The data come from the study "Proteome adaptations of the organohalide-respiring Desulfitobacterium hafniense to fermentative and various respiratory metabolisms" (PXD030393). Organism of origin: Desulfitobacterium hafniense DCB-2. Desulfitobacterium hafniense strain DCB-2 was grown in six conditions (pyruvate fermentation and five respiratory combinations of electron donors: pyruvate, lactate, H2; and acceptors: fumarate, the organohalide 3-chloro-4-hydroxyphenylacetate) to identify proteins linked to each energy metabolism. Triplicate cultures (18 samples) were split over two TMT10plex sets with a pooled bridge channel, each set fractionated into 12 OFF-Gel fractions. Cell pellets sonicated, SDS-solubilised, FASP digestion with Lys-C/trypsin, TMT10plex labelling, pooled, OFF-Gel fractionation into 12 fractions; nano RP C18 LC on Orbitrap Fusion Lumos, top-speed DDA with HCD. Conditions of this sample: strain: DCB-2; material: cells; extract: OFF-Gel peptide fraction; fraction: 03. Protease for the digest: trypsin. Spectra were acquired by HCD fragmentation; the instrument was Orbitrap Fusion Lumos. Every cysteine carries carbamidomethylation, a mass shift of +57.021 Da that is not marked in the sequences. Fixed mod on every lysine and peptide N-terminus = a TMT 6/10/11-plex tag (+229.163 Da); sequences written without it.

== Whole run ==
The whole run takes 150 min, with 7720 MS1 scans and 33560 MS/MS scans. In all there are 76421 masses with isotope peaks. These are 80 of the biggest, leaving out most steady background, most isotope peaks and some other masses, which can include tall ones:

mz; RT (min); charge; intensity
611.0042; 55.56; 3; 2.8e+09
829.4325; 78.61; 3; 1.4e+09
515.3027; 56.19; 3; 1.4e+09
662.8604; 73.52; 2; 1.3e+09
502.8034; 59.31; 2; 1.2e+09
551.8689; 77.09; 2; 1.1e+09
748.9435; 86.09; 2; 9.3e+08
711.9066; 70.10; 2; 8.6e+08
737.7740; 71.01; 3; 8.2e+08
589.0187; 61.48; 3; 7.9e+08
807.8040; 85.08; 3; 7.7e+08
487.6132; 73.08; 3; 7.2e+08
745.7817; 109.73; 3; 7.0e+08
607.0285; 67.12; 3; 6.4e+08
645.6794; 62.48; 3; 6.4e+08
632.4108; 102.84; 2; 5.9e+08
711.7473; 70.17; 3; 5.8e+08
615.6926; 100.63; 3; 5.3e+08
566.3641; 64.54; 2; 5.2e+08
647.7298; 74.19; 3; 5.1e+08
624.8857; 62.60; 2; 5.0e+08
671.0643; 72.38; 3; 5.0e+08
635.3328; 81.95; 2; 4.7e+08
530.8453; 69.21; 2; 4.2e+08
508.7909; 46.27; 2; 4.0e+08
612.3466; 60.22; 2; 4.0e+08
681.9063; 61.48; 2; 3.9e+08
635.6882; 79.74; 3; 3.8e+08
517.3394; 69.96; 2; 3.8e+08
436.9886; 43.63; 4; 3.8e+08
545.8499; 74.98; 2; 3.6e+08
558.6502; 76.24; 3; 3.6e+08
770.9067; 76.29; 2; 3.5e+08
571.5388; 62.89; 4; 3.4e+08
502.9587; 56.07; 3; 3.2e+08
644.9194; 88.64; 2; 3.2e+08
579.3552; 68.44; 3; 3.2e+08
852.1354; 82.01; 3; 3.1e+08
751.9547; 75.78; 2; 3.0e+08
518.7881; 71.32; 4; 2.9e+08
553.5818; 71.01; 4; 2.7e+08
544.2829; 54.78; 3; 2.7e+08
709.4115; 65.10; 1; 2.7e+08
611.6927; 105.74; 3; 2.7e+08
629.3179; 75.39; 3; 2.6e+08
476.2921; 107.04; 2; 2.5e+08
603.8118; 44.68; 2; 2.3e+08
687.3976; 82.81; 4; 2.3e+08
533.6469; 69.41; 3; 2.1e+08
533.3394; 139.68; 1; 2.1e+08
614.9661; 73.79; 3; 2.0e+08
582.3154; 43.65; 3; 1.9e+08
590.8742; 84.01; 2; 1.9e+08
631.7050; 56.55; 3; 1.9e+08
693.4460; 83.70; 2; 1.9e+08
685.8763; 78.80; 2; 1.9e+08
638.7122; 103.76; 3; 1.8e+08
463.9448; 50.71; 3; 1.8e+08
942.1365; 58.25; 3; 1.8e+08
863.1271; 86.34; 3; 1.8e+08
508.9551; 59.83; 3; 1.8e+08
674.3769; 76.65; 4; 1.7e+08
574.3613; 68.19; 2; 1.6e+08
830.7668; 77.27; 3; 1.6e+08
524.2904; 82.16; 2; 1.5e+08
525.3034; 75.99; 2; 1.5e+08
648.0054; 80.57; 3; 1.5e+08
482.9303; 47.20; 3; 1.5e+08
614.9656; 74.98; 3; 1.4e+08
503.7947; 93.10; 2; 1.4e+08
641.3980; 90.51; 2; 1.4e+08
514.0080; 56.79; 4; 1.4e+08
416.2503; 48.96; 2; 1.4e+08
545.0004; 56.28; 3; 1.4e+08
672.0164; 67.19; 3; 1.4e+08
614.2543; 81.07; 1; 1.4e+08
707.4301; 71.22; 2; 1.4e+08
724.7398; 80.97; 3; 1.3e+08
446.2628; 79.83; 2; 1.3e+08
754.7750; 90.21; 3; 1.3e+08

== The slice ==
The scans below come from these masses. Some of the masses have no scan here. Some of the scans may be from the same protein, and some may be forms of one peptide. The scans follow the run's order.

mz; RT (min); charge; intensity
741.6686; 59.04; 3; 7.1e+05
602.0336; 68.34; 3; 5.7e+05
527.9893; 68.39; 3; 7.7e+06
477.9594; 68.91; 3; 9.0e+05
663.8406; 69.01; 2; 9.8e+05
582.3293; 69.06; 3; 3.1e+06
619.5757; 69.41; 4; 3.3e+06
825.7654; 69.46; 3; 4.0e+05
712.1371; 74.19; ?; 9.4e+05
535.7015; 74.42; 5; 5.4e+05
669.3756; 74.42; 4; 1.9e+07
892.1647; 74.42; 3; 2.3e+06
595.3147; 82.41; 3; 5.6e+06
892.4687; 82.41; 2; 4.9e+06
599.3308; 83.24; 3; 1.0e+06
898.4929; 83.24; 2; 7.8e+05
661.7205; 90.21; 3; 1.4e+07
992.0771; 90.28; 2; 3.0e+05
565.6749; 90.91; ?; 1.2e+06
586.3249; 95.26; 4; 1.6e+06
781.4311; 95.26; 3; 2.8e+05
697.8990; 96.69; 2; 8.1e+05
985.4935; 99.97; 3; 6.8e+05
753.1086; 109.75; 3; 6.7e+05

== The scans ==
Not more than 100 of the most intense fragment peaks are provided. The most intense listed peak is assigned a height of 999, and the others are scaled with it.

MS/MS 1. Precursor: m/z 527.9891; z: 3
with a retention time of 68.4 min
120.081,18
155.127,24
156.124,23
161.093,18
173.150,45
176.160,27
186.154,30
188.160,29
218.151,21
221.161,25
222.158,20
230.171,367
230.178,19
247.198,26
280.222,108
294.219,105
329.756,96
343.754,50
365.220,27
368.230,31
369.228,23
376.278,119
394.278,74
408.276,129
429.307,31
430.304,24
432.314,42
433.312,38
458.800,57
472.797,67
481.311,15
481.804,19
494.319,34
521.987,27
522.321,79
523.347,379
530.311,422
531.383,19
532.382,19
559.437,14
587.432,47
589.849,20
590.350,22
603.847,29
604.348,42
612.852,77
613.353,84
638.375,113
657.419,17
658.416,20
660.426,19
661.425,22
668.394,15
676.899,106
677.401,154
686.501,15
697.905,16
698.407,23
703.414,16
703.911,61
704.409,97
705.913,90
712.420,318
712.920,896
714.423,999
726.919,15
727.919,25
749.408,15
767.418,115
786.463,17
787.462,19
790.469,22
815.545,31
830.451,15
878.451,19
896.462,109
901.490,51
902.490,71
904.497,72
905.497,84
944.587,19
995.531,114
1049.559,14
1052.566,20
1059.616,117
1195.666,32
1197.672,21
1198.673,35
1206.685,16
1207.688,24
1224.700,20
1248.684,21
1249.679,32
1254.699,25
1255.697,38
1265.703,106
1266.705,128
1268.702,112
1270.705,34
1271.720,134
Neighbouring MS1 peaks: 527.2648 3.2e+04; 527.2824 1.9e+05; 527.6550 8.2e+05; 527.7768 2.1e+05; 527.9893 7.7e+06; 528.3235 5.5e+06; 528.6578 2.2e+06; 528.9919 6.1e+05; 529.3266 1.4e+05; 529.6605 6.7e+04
Peptide candidates: {"KVEEDFK": 0.99}
Source protein: CRISPR-associated HD domain protein (Dhaf_2186, B8FSK9)
What each peak is:
120.08 → F immonium
230.17 → whole tag
294.22 → b1²⁺
343.75 → b2²⁺
376.28 → y1
408.28 → b3²⁺
472.80 → b4²⁺
521.99 → parent-H2O³⁺
523.35 → y2
530.31 → b5²⁺
559.44 → a1
587.43 → b1
603.85 → b6²⁺
604.35 → b6²⁺ M+1
638.38 → y3
686.50 → b2
749.41 → y4-H2O
767.42 → y4
815.55 → b3
878.45 → y5-H2O
896.46 → y5
944.59 → b4
995.53 → y6
1059.62 → b5
1206.69 → b6

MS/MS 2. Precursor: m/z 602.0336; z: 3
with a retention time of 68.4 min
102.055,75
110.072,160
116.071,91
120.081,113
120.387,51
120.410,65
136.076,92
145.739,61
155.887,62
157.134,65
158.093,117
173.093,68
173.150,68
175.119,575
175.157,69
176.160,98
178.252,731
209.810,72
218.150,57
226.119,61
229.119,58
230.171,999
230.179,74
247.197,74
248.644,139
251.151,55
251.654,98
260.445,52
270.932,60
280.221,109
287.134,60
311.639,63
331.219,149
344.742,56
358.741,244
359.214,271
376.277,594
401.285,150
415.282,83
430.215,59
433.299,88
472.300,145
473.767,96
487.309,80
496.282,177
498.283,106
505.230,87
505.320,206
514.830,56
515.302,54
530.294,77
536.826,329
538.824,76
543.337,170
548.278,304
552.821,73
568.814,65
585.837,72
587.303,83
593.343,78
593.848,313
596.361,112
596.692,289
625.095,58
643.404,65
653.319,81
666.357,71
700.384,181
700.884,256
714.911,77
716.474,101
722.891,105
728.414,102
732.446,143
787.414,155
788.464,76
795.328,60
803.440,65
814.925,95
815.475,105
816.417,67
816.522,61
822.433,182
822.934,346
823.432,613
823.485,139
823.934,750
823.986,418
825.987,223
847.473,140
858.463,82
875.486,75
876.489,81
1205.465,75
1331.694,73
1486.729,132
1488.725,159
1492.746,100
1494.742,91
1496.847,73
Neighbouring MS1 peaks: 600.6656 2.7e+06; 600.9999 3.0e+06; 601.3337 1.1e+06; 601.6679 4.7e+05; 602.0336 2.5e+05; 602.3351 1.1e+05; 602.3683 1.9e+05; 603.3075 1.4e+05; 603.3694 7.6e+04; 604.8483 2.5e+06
Peptide candidates: {"KELQDNIEK": 0.95}
Source protein: ATPase AAA-type core domain-containing protein (Dhaf_4680, B8FXS6)
What each peak is:
102.06 → E immonium
230.17 → whole tag
358.74 → b2²⁺
376.28 → y1
415.28 → b3²⁺
487.31 → y2-H2O
505.32 → y2
536.83 → b5²⁺
593.85 → b6²⁺
596.36 → parent-NH3³⁺
714.91 → b8²⁺
716.47 → b2
732.45 → y4
847.47 → y5

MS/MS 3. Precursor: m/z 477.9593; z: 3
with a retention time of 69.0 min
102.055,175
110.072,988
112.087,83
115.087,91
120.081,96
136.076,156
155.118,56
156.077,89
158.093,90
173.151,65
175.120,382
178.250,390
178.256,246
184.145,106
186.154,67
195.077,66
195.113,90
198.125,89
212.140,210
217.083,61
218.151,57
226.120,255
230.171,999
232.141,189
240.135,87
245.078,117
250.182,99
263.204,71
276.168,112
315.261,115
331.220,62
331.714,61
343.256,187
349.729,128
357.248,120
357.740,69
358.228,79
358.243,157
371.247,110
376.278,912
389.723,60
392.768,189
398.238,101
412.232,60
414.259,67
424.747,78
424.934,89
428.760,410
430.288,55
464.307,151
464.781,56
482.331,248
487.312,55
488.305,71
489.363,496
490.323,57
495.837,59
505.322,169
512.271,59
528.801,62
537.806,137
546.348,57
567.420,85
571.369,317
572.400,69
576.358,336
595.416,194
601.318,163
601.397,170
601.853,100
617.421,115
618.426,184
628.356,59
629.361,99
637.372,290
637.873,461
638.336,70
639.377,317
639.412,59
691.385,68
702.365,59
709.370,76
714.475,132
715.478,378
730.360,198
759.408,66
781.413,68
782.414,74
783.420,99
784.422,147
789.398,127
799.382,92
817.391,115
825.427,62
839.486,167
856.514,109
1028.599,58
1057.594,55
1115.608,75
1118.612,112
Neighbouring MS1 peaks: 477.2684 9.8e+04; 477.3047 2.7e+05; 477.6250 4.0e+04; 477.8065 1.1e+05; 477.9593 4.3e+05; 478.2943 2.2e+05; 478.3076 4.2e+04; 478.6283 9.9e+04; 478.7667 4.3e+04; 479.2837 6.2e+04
Peptide candidates: {"LRIEDAEK": 0.99}
Source protein: protein adenylyltransferase (Dhaf_1130, B8FZW6)
What each peak is:
102.06 → E immonium
112.09 → R-NH3 immonium
230.17 → whole tag
250.18 → b2²⁺
315.26 → a1
343.26 → b1
371.25 → b4²⁺
376.28 → y1
428.76 → b5²⁺
482.33 → b2-NH3
487.31 → y2-H2O
505.32 → y2
528.80 → b7²⁺
576.36 → y3
595.42 → b3-NH3
691.39 → y4
839.49 → b5-NH3
856.51 → b5

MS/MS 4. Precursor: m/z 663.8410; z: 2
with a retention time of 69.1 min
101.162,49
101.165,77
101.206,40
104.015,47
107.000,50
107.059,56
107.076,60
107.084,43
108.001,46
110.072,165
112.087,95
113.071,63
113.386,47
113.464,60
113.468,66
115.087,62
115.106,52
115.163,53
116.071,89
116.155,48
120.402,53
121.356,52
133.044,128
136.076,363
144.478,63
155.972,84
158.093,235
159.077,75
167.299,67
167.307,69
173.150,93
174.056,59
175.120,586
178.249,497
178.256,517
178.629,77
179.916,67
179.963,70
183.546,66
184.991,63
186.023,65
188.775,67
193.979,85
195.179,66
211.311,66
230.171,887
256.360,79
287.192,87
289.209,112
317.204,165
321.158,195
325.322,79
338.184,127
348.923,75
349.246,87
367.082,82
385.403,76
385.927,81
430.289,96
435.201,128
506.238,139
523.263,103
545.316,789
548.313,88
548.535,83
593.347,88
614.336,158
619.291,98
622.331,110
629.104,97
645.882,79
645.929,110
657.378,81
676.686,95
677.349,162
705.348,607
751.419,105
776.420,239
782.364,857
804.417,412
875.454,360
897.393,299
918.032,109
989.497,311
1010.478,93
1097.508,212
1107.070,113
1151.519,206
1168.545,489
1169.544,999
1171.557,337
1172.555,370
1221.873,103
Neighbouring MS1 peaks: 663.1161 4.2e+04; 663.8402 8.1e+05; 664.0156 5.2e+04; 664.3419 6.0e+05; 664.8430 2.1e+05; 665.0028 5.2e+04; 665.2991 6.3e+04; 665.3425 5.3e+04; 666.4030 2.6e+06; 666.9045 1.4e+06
Peptide candidates: {"SIDCVANYR": 0.99}
Source protein: ATPase AAA-type core domain-containing protein (Dhaf_4680, B8FXS6)
What each peak is:
112.09 → R-NH3 immonium
133.04 → C(cam) immonium
136.08 → Y immonium
158.09 → y1-NH3
175.12 → y1
230.17 → whole tag
289.21 → a1
317.20 → b1
321.16 → y2-NH3
338.18 → y2
430.29 → b2
435.20 → y3-NH3
506.24 → y4-NH3
523.26 → y4
545.32 → b3
622.33 → y5
677.35 → a4
705.35 → b4
776.42 → a5
782.36 → y6
804.42 → b5
875.45 → b6
897.39 → y7
989.50 → b7
1010.48 → y8

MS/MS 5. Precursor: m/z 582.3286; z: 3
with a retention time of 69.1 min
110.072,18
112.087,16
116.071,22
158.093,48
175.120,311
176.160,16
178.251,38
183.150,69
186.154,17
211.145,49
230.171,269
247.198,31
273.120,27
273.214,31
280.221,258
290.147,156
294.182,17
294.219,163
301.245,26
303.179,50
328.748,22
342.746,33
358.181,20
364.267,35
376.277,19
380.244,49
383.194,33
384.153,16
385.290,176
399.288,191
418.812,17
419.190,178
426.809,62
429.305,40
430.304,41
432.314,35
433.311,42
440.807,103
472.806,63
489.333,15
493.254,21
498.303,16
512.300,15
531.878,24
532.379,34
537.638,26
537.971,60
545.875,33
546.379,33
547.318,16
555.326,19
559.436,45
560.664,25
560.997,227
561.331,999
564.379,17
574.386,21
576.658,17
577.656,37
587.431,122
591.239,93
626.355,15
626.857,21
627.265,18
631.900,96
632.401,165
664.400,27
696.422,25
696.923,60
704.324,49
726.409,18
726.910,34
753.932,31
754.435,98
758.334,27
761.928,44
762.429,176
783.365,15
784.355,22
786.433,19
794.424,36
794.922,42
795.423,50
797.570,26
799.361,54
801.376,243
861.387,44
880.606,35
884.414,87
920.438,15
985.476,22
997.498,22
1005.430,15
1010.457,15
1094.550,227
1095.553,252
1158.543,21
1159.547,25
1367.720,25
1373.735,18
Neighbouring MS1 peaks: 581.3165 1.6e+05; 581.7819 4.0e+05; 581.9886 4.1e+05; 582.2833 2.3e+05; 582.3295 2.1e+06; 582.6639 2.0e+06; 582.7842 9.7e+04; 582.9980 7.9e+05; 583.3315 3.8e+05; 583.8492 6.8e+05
Peptide candidates: {"KPLM[Oxidation]PLGDEDR": 0.99}
Source protein: Dihydrodipicolinate synthetase (Dhaf_1978, B8FRA3)
What each peak is:
112.09 → R-NH3 immonium
158.09 → y1-NH3
175.12 → y1
230.17 → whole tag
273.12 → y2-NH3
290.15 → y2
294.22 → b1²⁺
342.75 → b2²⁺
358.18 → int PLM[Oxidation]
383.19 → int PLGD
399.29 → b3²⁺
419.19 → y3
472.81 → b4²⁺
559.44 → a1
561.00 → parent-CH4SO³⁺
576.66 → parent-NH3³⁺
587.43 → b1
591.24 → y5
627.27 → int PLGDED
704.32 → y6
783.37 → y7-H2O
784.36 → y7-NH3
797.57 → b3
801.38 → y7
880.61 → b4-CH4SO
884.41 → y8-CH4SO
997.50 → y9-CH4SO
1094.55 → y10-CH4SO
1095.55 → y10-CH4SO M+1
1158.54 → y10
1159.55 → y10 M+1

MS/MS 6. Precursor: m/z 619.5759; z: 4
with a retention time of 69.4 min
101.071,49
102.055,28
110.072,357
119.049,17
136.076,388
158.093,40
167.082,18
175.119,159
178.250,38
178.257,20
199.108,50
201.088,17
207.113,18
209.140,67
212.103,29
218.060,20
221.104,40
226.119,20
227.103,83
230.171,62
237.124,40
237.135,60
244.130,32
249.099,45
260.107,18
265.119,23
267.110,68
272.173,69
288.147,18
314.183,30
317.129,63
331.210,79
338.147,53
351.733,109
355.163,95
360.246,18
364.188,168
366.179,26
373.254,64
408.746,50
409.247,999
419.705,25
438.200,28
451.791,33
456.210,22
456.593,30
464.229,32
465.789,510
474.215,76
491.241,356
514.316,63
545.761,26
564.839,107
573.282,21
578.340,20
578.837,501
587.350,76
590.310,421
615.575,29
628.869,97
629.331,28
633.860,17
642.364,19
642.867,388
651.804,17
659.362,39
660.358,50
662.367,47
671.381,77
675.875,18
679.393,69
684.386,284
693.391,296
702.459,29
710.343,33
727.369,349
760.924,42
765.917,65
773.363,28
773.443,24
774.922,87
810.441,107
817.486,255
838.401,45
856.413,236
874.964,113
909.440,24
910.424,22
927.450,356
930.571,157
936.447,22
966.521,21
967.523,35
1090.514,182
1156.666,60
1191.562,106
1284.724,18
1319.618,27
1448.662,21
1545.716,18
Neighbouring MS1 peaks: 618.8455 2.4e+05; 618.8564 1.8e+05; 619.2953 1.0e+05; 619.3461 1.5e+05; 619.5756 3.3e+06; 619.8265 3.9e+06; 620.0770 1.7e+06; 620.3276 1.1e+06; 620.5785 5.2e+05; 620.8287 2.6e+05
Peptide candidates: {"KDDIPEQTYAEHVCGVR": 0.99}
Source protein: CRISPR-associated HD domain protein (Dhaf_2186, B8FSK9)
What each peak is:
101.07 → Q immonium
102.06 → E immonium
110.07 → H immonium
136.08 → Y immonium
158.09 → y1-NH3
175.12 → y1
199.11 → int PE-CO
201.09 → int AE
209.14 → int HV-CO
218.06 → int CG
227.10 → int PE
230.17 → whole tag
237.12 → int TY-CO
237.14 → int HV
249.10 → int EH-H2O
260.11 → int VC
265.12 → int TY
267.11 → int EH
314.18 → y3-NH3
317.13 → int VCG
331.21 → y3
338.15 → int AEH
351.73 → b2²⁺
355.16 → int PEQ
364.19 → y6²⁺
366.18 → int EHV
409.25 → b3²⁺
419.71 → y7-H2O²⁺
456.21 → int PEQT
464.23 → y8²⁺
465.79 → b4²⁺
474.22 → y4-NH3
491.24 → y4
514.32 → b5²⁺
545.76 → y9²⁺
573.28 → y5-NH3
578.84 → b6²⁺
590.31 → y5
629.33 → b12³⁺
633.86 → b7-H2O²⁺
642.87 → b7²⁺
651.80 → y11-NH3²⁺
684.39 → b8-H2O²⁺
693.39 → b8²⁺
702.46 → b2
710.34 → y6-NH3
727.37 → y6
765.92 → b9-H2O²⁺
773.36 → y13²⁺
774.92 → b9²⁺
810.44 → b10²⁺
817.49 → b3
838.40 → y7-H2O
856.41 → y7
874.96 → b11²⁺
909.44 → y8-H2O
910.42 → y8-NH3
927.45 → y8
930.57 → b4
1090.51 → y9
1156.67 → b6
1191.56 → y10
1284.72 → b7
1319.62 → y11
1448.66 → y12
1545.72 → y13

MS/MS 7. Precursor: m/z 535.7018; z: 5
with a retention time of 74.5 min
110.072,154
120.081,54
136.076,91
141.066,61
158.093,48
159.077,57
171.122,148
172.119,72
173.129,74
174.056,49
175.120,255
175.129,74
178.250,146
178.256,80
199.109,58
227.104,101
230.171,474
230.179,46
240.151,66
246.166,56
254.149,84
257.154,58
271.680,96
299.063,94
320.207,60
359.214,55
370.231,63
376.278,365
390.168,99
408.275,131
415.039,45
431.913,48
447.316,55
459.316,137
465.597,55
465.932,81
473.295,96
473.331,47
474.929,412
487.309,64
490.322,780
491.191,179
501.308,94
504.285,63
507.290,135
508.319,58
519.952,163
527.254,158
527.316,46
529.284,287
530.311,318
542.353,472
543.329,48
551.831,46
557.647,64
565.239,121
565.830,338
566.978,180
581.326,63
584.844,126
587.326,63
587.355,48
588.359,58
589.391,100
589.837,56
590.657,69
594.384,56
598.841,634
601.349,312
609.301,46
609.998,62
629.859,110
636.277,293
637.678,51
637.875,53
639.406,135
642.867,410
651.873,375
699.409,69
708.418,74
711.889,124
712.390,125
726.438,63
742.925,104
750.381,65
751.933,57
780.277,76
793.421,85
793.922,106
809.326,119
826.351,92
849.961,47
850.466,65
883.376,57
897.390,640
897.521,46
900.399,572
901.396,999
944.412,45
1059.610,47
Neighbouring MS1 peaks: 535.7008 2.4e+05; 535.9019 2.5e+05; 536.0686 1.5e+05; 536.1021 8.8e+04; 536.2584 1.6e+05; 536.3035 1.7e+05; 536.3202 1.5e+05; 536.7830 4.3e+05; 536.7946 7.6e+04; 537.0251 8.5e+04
Peptide candidates: {"EIDKDHPEYLAGTGTVNK": 0.99}
Source protein: Penicillin-binding protein 1A (Dhaf_0235, B8G0N4)
What each peak is:
110.07 → H immonium
136.08 → Y immonium
230.17 → whole tag
359.21 → b1
376.28 → y1
390.17 → int PEY
431.91 → b7³⁺
473.30 → y2-NH3
474.93 → b8³⁺
490.32 → y2
529.28 → b9³⁺
530.31 → b5²⁺
566.98 → b10³⁺
587.33 → b3
589.39 → y3
589.84 → b6-H2O²⁺
590.66 → b11³⁺
598.84 → b6²⁺
711.89 → b8²⁺
712.39 → b8²⁺ M+1
793.42 → b9²⁺
793.92 → b9²⁺ M+1
849.96 → b10²⁺
850.47 → b10²⁺ M+1
1059.61 → b5

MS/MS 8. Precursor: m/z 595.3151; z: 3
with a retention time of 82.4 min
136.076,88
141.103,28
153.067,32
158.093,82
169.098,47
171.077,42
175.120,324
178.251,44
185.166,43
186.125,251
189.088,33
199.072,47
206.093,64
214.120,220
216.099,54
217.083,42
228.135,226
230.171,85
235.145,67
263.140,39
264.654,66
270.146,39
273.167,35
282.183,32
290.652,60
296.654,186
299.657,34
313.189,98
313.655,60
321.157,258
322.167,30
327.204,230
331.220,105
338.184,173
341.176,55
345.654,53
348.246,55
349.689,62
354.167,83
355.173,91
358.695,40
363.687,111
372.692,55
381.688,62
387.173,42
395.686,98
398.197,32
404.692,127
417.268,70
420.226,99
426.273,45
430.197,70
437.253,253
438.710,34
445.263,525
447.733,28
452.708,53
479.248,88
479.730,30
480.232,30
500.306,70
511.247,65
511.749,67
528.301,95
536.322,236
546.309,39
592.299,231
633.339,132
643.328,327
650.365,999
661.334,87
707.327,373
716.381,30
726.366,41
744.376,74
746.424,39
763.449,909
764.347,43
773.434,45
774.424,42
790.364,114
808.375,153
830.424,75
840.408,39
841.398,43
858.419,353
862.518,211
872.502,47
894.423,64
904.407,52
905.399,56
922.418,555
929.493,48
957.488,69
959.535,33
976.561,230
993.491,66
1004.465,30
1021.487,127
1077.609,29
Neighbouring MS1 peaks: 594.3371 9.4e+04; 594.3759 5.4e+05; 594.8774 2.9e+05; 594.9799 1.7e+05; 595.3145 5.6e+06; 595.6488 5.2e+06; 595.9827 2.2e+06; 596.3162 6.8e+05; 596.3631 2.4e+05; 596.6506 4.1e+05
Peptide candidates: {"TNM[Oxidation]DTNVINVVYR": 0.99}
Source protein: Ribosome hibernation promoting factor (hpf, B8FYZ1)
What each peak is:
136.08 → Y immonium
158.09 → y1-NH3
175.12 → y1
186.13 → int NV-CO
189.09 → int DT-CO
199.07 → int DT-H2O
214.12 → int NV
216.10 → int TN
217.08 → int DT
228.14 → int IN
230.17 → whole tag
235.15 → int VY-CO
263.14 → int VY
313.19 → int NVV
321.16 → y2-NH3
327.20 → int NVI
331.22 → b1
338.18 → y2
417.27 → a2
420.23 → y3-NH3
426.27 → int VINV
430.20 → int DTNV
437.25 → y3
445.26 → b2
528.30 → b3-CH4SO
536.32 → y4
592.30 → b3
633.34 → y5-NH3
643.33 → b4-CH4SO
650.37 → y5
661.33 → y11-H2O²⁺
707.33 → b4
744.38 → b5-CH4SO
746.42 → y6-NH3
763.45 → y6
790.36 → b5-H2O
808.38 → b5
858.42 → b6-CH4SO
862.52 → y7
894.42 → a6
904.41 → b6-H2O
905.40 → b6-NH3
922.42 → b6
957.49 → b7-CH4SO
959.54 → y8-NH3
976.56 → y8
993.49 → a7
1004.47 → b7-NH3
1021.49 → b7
1077.61 → y9

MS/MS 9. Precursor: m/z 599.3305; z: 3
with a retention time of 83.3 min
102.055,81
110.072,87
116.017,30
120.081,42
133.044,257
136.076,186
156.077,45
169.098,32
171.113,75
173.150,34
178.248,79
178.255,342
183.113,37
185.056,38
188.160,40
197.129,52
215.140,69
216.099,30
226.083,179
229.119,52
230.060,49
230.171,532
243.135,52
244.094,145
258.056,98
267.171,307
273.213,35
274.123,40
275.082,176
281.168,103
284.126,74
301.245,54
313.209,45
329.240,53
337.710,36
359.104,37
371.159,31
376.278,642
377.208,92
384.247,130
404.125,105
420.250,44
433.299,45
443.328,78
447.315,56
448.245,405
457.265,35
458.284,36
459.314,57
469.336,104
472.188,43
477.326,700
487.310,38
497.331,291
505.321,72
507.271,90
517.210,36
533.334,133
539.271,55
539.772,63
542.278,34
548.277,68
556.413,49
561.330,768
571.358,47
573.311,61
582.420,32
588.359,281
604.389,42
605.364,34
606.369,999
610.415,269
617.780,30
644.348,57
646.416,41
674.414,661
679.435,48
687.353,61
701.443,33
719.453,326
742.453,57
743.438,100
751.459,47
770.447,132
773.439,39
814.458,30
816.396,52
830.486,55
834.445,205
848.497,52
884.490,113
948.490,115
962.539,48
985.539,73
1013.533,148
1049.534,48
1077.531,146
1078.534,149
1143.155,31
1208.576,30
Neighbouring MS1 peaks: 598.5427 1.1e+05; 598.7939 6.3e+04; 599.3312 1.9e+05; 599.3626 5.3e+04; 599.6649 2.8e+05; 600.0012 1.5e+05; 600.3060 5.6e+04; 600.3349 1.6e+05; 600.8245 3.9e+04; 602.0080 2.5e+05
Peptide candidates: {"M[Oxidation]AILCNEIETK": 0.99}
Source protein: ATPase AAA-type core domain-containing protein (Dhaf_4680, B8FXS6)
What each peak is:
102.06 → E immonium
133.04 → C(cam) immonium
215.14 → int EI-CO
216.10 → int NE-CO
226.08 → int NE-H2O
230.17 → whole tag
243.14 → int EI
244.09 → int NE
274.12 → int LC
275.08 → int CN
376.28 → y1
377.21 → b1
384.25 → b2-CH4SO
404.13 → int CNE
420.25 → a2
448.25 → b2
459.31 → y2-H2O
477.33 → y2
497.33 → b3-CH4SO
517.21 → int LCNE
533.33 → a3
561.33 → b3
588.36 → y3-H2O
606.37 → y3
610.42 → b4-CH4SO
646.42 → a4
674.41 → b4
701.44 → y4-H2O
719.45 → y4
770.45 → b5-CH4SO
830.49 → y5-H2O
834.45 → b5
848.50 → y5
884.49 → b6-CH4SO
948.49 → b6
962.54 → y6
1013.53 → b7-CH4SO
1049.53 → a7
1077.53 → b7
1078.53 → b7 M+1

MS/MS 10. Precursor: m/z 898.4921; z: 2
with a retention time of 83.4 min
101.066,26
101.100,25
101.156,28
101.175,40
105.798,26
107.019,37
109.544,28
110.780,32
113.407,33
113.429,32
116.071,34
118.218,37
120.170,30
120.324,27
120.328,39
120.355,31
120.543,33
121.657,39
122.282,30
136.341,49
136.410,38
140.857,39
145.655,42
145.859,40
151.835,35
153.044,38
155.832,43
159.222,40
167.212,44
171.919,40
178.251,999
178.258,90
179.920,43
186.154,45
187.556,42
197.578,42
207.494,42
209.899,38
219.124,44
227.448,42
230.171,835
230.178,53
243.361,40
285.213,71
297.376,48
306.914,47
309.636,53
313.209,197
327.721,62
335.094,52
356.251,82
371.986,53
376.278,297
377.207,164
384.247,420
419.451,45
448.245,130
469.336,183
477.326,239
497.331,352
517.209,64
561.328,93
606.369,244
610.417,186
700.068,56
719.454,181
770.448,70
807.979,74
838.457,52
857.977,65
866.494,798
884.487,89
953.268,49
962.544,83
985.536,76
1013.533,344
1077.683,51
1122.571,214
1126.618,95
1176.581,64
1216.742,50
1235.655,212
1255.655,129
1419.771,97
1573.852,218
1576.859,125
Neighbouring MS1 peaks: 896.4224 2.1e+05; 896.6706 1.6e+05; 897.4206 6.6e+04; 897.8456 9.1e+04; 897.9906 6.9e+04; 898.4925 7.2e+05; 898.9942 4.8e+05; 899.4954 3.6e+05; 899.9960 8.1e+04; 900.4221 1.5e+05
Same neutral mass as scan 9, in a different charge state and at about the same time. Shared peaks include that scan's b1, b2, b3, y1, y2, y3, y4 and y6.
Peptide candidates: {"M[Oxidation]AILCNEIETK": 0.99}
Source protein: ATPase AAA-type core domain-containing protein (Dhaf_4680, B8FXS6)
What each peak is:
230.17 → whole tag
376.28 → y1
377.21 → b1
384.25 → b2-CH4SO
448.25 → b2
477.33 → y2
497.33 → b3-CH4SO
517.21 → int LCNE
561.33 → b3
606.37 → y3
610.42 → b4-CH4SO
719.45 → y4
770.45 → b5-CH4SO
866.49 → parent-CH4SO²⁺
884.49 → b6-CH4SO
962.54 → y6
1013.53 → b7-CH4SO
1122.57 → y7
1126.62 → b8-CH4SO
1235.66 → y8
1255.66 → b9-CH4SO
1419.77 → y10

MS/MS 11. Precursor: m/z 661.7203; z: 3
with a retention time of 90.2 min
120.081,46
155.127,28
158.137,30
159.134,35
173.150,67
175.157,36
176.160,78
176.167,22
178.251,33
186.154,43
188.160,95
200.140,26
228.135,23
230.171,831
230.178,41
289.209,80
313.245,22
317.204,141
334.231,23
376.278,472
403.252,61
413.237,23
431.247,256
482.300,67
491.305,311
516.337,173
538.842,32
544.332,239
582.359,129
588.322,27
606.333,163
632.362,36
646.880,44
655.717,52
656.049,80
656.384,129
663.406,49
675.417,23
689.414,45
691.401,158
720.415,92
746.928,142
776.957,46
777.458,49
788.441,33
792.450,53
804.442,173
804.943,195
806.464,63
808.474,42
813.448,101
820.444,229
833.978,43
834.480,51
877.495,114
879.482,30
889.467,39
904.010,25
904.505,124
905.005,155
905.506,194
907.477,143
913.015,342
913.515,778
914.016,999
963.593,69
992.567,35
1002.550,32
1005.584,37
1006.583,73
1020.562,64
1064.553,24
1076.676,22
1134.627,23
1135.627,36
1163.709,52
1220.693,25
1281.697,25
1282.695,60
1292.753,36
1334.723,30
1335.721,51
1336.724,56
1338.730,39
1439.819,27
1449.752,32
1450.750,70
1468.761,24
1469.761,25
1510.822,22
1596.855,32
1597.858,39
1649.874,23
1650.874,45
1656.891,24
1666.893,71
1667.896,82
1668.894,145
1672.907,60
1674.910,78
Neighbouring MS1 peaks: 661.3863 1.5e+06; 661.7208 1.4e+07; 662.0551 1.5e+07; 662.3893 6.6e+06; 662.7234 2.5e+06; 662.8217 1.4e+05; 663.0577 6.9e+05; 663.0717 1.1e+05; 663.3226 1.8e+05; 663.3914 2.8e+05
Peptide candidates: {"SNLFESIKDDK": 0.99}
Source protein: ATPase AAA-type core domain-containing protein (Dhaf_4680, B8FXS6)
What each peak is:
120.08 → F immonium
230.17 → whole tag
289.21 → a1
317.20 → b1
376.28 → y1
403.25 → a2
413.24 → b2-H2O
431.25 → b2
482.30 → y4²⁺
491.31 → y2
516.34 → a3
538.84 → y5²⁺
544.33 → b3
582.36 → y6²⁺
588.32 → y3-H2O
606.33 → y3
646.88 → y7²⁺
655.72 → parent-H2O³⁺
656.05 → parent-NH3³⁺
656.38 → parent-NH3³⁺ M+1
663.41 → a4
689.41 → b8²⁺
691.40 → b4
720.42 → y8²⁺
746.93 → b9²⁺
776.96 → y9²⁺
777.46 → y9²⁺ M+1
792.45 → a5
804.44 → b10²⁺
804.94 → b10²⁺ M+1
820.44 → b5
833.98 → y10²⁺
834.48 → y10²⁺ M+1
879.48 → a6
889.47 → b6-H2O
907.48 → b6
963.59 → y4
992.57 → a7
1002.55 → b7-H2O
1020.56 → b7
1076.68 → y5
1163.71 → y6
1292.75 → y7
1439.82 → y8

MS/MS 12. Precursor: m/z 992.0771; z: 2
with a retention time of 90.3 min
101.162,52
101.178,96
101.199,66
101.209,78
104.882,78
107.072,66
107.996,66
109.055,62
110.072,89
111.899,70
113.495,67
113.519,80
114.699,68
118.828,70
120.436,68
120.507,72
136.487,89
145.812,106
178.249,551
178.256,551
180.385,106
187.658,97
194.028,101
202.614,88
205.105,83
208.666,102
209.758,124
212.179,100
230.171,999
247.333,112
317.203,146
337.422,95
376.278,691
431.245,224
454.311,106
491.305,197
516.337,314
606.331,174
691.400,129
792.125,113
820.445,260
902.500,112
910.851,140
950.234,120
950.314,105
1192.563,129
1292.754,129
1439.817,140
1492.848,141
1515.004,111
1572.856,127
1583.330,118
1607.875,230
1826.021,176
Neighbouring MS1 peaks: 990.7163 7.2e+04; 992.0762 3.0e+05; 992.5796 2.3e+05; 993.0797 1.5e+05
The same neutral mass as scan 11, at another charge and at about the same time. Recurring here: that scan's b2, b4, b5, y1, y2, y3, y7 and y8.
Peptide candidates: {"SNLFESIKDDK": 0.99}
Source protein: ATPase AAA-type core domain-containing protein (Dhaf_4680, B8FXS6)
What each peak is:
230.17 → whole tag
317.20 → b1
376.28 → y1
431.25 → b2
491.31 → y2
516.34 → a3
606.33 → y3
691.40 → b4
820.45 → b5
1292.75 → y7
1439.82 → y8
1492.85 → b9
1607.88 → b10

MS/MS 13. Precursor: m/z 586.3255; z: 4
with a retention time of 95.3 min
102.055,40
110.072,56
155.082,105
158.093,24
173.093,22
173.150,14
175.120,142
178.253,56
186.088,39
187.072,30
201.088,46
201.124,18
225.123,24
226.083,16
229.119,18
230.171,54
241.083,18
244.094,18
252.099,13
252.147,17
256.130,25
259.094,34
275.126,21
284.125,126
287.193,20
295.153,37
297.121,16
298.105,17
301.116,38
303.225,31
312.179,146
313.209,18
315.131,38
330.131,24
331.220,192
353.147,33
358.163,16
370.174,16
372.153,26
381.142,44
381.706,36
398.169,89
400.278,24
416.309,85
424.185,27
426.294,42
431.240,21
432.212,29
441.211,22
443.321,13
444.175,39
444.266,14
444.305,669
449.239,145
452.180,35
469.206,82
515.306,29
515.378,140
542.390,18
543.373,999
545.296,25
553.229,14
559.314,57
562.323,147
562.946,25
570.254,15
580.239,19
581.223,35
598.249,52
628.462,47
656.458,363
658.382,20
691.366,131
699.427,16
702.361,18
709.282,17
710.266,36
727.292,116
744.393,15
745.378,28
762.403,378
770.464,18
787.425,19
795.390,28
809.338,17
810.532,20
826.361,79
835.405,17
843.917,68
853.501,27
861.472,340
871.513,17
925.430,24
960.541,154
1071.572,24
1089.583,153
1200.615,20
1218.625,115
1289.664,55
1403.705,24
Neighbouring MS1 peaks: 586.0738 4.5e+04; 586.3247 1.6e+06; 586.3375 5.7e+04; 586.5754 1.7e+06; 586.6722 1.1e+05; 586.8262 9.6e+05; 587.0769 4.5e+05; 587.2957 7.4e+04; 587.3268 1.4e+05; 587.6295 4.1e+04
Peptide candidates: {"TLVLPGENAEEVVAELHHR": 0.99}
Source protein: CRISPR-associated HD domain protein (Dhaf_2186, B8FSK9)
What each peak is:
102.06 → E immonium
110.07 → H immonium
155.08 → int PG
158.09 → y1-NH3
173.09 → int AE-CO
175.12 → y1
186.09 → int NA
187.07 → int GE
201.09 → int AE
201.12 → int EV-CO
225.12 → y3²⁺
226.08 → int EN-H2O
229.12 → int EV
230.17 → whole tag
241.08 → int EE-H2O
244.09 → int EN
259.09 → int EE
275.13 → int HH
284.13 → int PGE
295.15 → y2-NH3
297.12 → int ENA-H2O
301.12 → int GEN
303.23 → a1
312.18 → y2
315.13 → int ENA
330.13 → int AEE
331.22 → b1
358.16 → int EEV
372.15 → int GENA
381.71 → y6²⁺
398.17 → int PGEN
416.31 → a2
426.29 → b2-H2O
431.24 → y7²⁺
432.21 → y3-NH3
444.18 → int ENAE
444.31 → b2
449.24 → y3
469.21 → int PGENA
515.38 → a3
543.37 → b3
545.30 → y9²⁺
562.32 → y4
562.95 → y15³⁺
598.25 → int PGENAE
628.46 → a4
656.46 → b4
691.37 → y5
702.36 → y12²⁺
744.39 → y6-H2O
745.38 → y6-NH3
762.40 → y6
795.39 → y14²⁺
810.53 → b6
835.41 → y15-NH3²⁺
843.92 → y15²⁺
861.47 → y7
960.54 → y8
1071.57 → y9-H2O
1089.58 → y9
1200.62 → y10-H2O
1218.63 → y10
1289.66 → y11
1403.71 → y12

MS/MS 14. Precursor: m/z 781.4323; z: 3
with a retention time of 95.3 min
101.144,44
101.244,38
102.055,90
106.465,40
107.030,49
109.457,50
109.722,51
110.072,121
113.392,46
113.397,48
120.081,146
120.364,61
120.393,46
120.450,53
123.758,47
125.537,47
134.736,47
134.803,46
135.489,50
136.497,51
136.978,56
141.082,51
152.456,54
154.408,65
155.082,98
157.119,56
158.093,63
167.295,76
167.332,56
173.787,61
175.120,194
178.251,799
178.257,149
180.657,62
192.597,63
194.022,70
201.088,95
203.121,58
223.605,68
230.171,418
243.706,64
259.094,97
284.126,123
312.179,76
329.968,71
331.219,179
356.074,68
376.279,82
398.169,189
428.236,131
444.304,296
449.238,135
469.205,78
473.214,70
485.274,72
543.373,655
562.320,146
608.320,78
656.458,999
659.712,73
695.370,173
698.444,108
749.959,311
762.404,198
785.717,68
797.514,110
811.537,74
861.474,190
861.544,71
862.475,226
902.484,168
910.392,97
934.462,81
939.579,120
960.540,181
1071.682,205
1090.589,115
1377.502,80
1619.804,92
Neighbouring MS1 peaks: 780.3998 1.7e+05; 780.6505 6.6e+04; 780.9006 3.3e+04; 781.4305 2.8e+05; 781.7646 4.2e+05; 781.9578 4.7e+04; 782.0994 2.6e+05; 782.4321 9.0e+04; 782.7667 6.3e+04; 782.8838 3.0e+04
Same neutral mass as scan 13, in a different charge state and at about the same time. The peaks in common include scan 13's b4, y1, y2, y3, y4, y6, y7 and y8.
Peptide candidates: {"TLVLPGENAEEVVAELHHR": 0.99}
Source protein: CRISPR-associated HD domain protein (Dhaf_2186, B8FSK9)
What each peak is:
102.06 → E immonium
110.07 → H immonium
158.09 → y1-NH3
175.12 → y1
230.17 → whole tag
284.13 → int PGE
312.18 → y2
331.22 → b1
398.17 → int PGEN
444.30 → b2
449.24 → y3
469.21 → int PGENA
543.37 → b3
562.32 → y4
656.46 → b4
762.40 → y6
861.47 → y7
939.58 → b7
960.54 → y8

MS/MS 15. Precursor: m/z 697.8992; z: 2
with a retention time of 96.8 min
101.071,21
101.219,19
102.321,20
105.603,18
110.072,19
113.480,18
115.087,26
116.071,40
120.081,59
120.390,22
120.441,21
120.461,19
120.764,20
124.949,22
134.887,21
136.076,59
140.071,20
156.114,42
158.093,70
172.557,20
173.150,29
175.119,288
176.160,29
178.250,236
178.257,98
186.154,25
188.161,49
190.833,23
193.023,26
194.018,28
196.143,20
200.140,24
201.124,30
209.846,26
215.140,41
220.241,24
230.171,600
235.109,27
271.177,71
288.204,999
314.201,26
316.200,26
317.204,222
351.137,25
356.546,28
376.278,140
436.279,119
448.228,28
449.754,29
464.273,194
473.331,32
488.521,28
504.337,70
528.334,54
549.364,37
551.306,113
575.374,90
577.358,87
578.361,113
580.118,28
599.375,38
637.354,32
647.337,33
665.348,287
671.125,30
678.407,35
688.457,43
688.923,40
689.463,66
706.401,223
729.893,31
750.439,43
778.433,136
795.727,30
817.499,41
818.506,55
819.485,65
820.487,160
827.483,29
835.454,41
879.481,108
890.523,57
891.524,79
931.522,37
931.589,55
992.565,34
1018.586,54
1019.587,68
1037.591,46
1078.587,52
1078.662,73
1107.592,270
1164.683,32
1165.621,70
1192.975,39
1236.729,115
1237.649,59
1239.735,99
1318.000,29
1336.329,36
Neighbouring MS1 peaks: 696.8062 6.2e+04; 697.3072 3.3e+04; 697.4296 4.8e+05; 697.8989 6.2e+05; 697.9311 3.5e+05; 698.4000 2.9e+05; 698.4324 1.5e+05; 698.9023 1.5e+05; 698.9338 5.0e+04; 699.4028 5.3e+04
Peptide candidates: {"SFSNITLDLR": 0.99}
Source protein: ATPase AAA-type core domain-containing protein (Dhaf_4680, B8FXS6)
What each peak is:
120.08 → F immonium
158.09 → y1-NH3
175.12 → y1
215.14 → int IT
230.17 → whole tag
235.11 → int FS
271.18 → y2-NH3
288.20 → y2
317.20 → b1
436.28 → a2
464.27 → b2
551.31 → b3
637.35 → a4
647.34 → b4-H2O
665.35 → b4
750.44 → a5
778.43 → b5
879.48 → b6
931.52 → y8
992.57 → b7
1078.59 → y9
1107.59 → b8

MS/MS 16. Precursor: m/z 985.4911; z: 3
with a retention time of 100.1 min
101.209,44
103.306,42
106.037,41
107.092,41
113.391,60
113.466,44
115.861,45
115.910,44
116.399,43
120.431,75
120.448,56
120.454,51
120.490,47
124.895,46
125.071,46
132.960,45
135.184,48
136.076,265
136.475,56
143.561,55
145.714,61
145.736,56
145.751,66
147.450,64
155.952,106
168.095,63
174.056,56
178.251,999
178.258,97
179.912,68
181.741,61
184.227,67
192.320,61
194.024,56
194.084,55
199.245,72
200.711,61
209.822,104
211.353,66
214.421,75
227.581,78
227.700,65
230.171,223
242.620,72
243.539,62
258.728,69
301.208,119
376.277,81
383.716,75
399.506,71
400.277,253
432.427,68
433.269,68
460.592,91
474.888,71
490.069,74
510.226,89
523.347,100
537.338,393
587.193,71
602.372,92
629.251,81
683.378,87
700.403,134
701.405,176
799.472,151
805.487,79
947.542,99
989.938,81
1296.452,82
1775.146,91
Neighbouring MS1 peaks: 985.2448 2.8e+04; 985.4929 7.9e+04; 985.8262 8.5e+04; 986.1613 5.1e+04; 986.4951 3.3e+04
Peptide candidates: {"AVHYVFTPNENDYSYELCFK": 0.90}
Source protein: ATPase AAA-type core domain-containing protein (Dhaf_4680, B8FXS6)
What each peak is:
136.08 → Y immonium
230.17 → whole tag
301.21 → b1
376.28 → y1
400.28 → b2
523.35 → y2
537.34 → b3
683.38 → y3
700.40 → b4
799.47 → b5

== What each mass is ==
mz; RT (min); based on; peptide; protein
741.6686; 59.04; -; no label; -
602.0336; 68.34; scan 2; KELQDNIEK; ATPase AAA-type core domain-containing protein (B8FXS6)
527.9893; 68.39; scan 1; KVEEDFK; CRISPR-associated HD domain protein (B8FSK9)
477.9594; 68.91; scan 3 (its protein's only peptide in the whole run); LRIEDAEK; protein adenylyltransferase (B8FZW6) (rests on one peptide)
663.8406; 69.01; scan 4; SIDCVANYR; ATPase AAA-type core domain-containing protein (B8FXS6)
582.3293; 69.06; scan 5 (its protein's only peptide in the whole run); KPLM[Oxidation]PLGDEDR; Dihydrodipicolinate synthetase (B8FRA3) (rests on one peptide)
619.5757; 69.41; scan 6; KDDIPEQTYAEHVCGVR; CRISPR-associated HD domain protein (B8FSK9)
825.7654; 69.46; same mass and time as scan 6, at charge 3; KDDIPEQTYAEHVCGVR; CRISPR-associated HD domain protein (B8FSK9)
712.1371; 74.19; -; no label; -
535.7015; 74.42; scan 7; EIDKDHPEYLAGTGTVNK; Penicillin-binding protein 1A (B8G0N4)
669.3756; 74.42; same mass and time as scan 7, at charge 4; EIDKDHPEYLAGTGTVNK; Penicillin-binding protein 1A (B8G0N4)
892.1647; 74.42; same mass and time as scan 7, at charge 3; EIDKDHPEYLAGTGTVNK; Penicillin-binding protein 1A (B8G0N4)
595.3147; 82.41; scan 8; TNM[Oxidation]DTNVINVVYR; hpf
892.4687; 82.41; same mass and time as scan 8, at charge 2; TNM[Oxidation]DTNVINVVYR; hpf
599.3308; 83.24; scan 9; M[Oxidation]AILCNEIETK; ATPase AAA-type core domain-containing protein (B8FXS6)
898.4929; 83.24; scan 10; M[Oxidation]AILCNEIETK; ATPase AAA-type core domain-containing protein (B8FXS6)
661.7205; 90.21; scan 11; SNLFESIKDDK; ATPase AAA-type core domain-containing protein (B8FXS6)
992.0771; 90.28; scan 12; SNLFESIKDDK; ATPase AAA-type core domain-containing protein (B8FXS6)
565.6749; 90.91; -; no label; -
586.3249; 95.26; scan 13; TLVLPGENAEEVVAELHHR; CRISPR-associated HD domain protein (B8FSK9)
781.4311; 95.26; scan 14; TLVLPGENAEEVVAELHHR; CRISPR-associated HD domain protein (B8FSK9)
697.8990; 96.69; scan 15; SFSNITLDLR; ATPase AAA-type core domain-containing protein (B8FXS6)
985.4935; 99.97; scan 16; AVHYVFTPNENDYSYELCFK; ATPase AAA-type core domain-containing protein (B8FXS6)
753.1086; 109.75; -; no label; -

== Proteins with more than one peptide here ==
- Scans 1, 6, 13 and 14: 3 peptides of CRISPR-associated HD domain protein (Dhaf_2186, B8FSK9). These scans cover residues 9-25, 296-314 and 640-646 of its 729 residues.
- Scans 2, 4, 9, 10, 11, 12, 15 and 16: 6 peptides of ATPase AAA-type core domain-containing protein (Dhaf_4680, B8FXS6). These scans cover residues 12-21, 72-82, 177-185, 193-203, 283-302 and 399-407 of its 458 residues.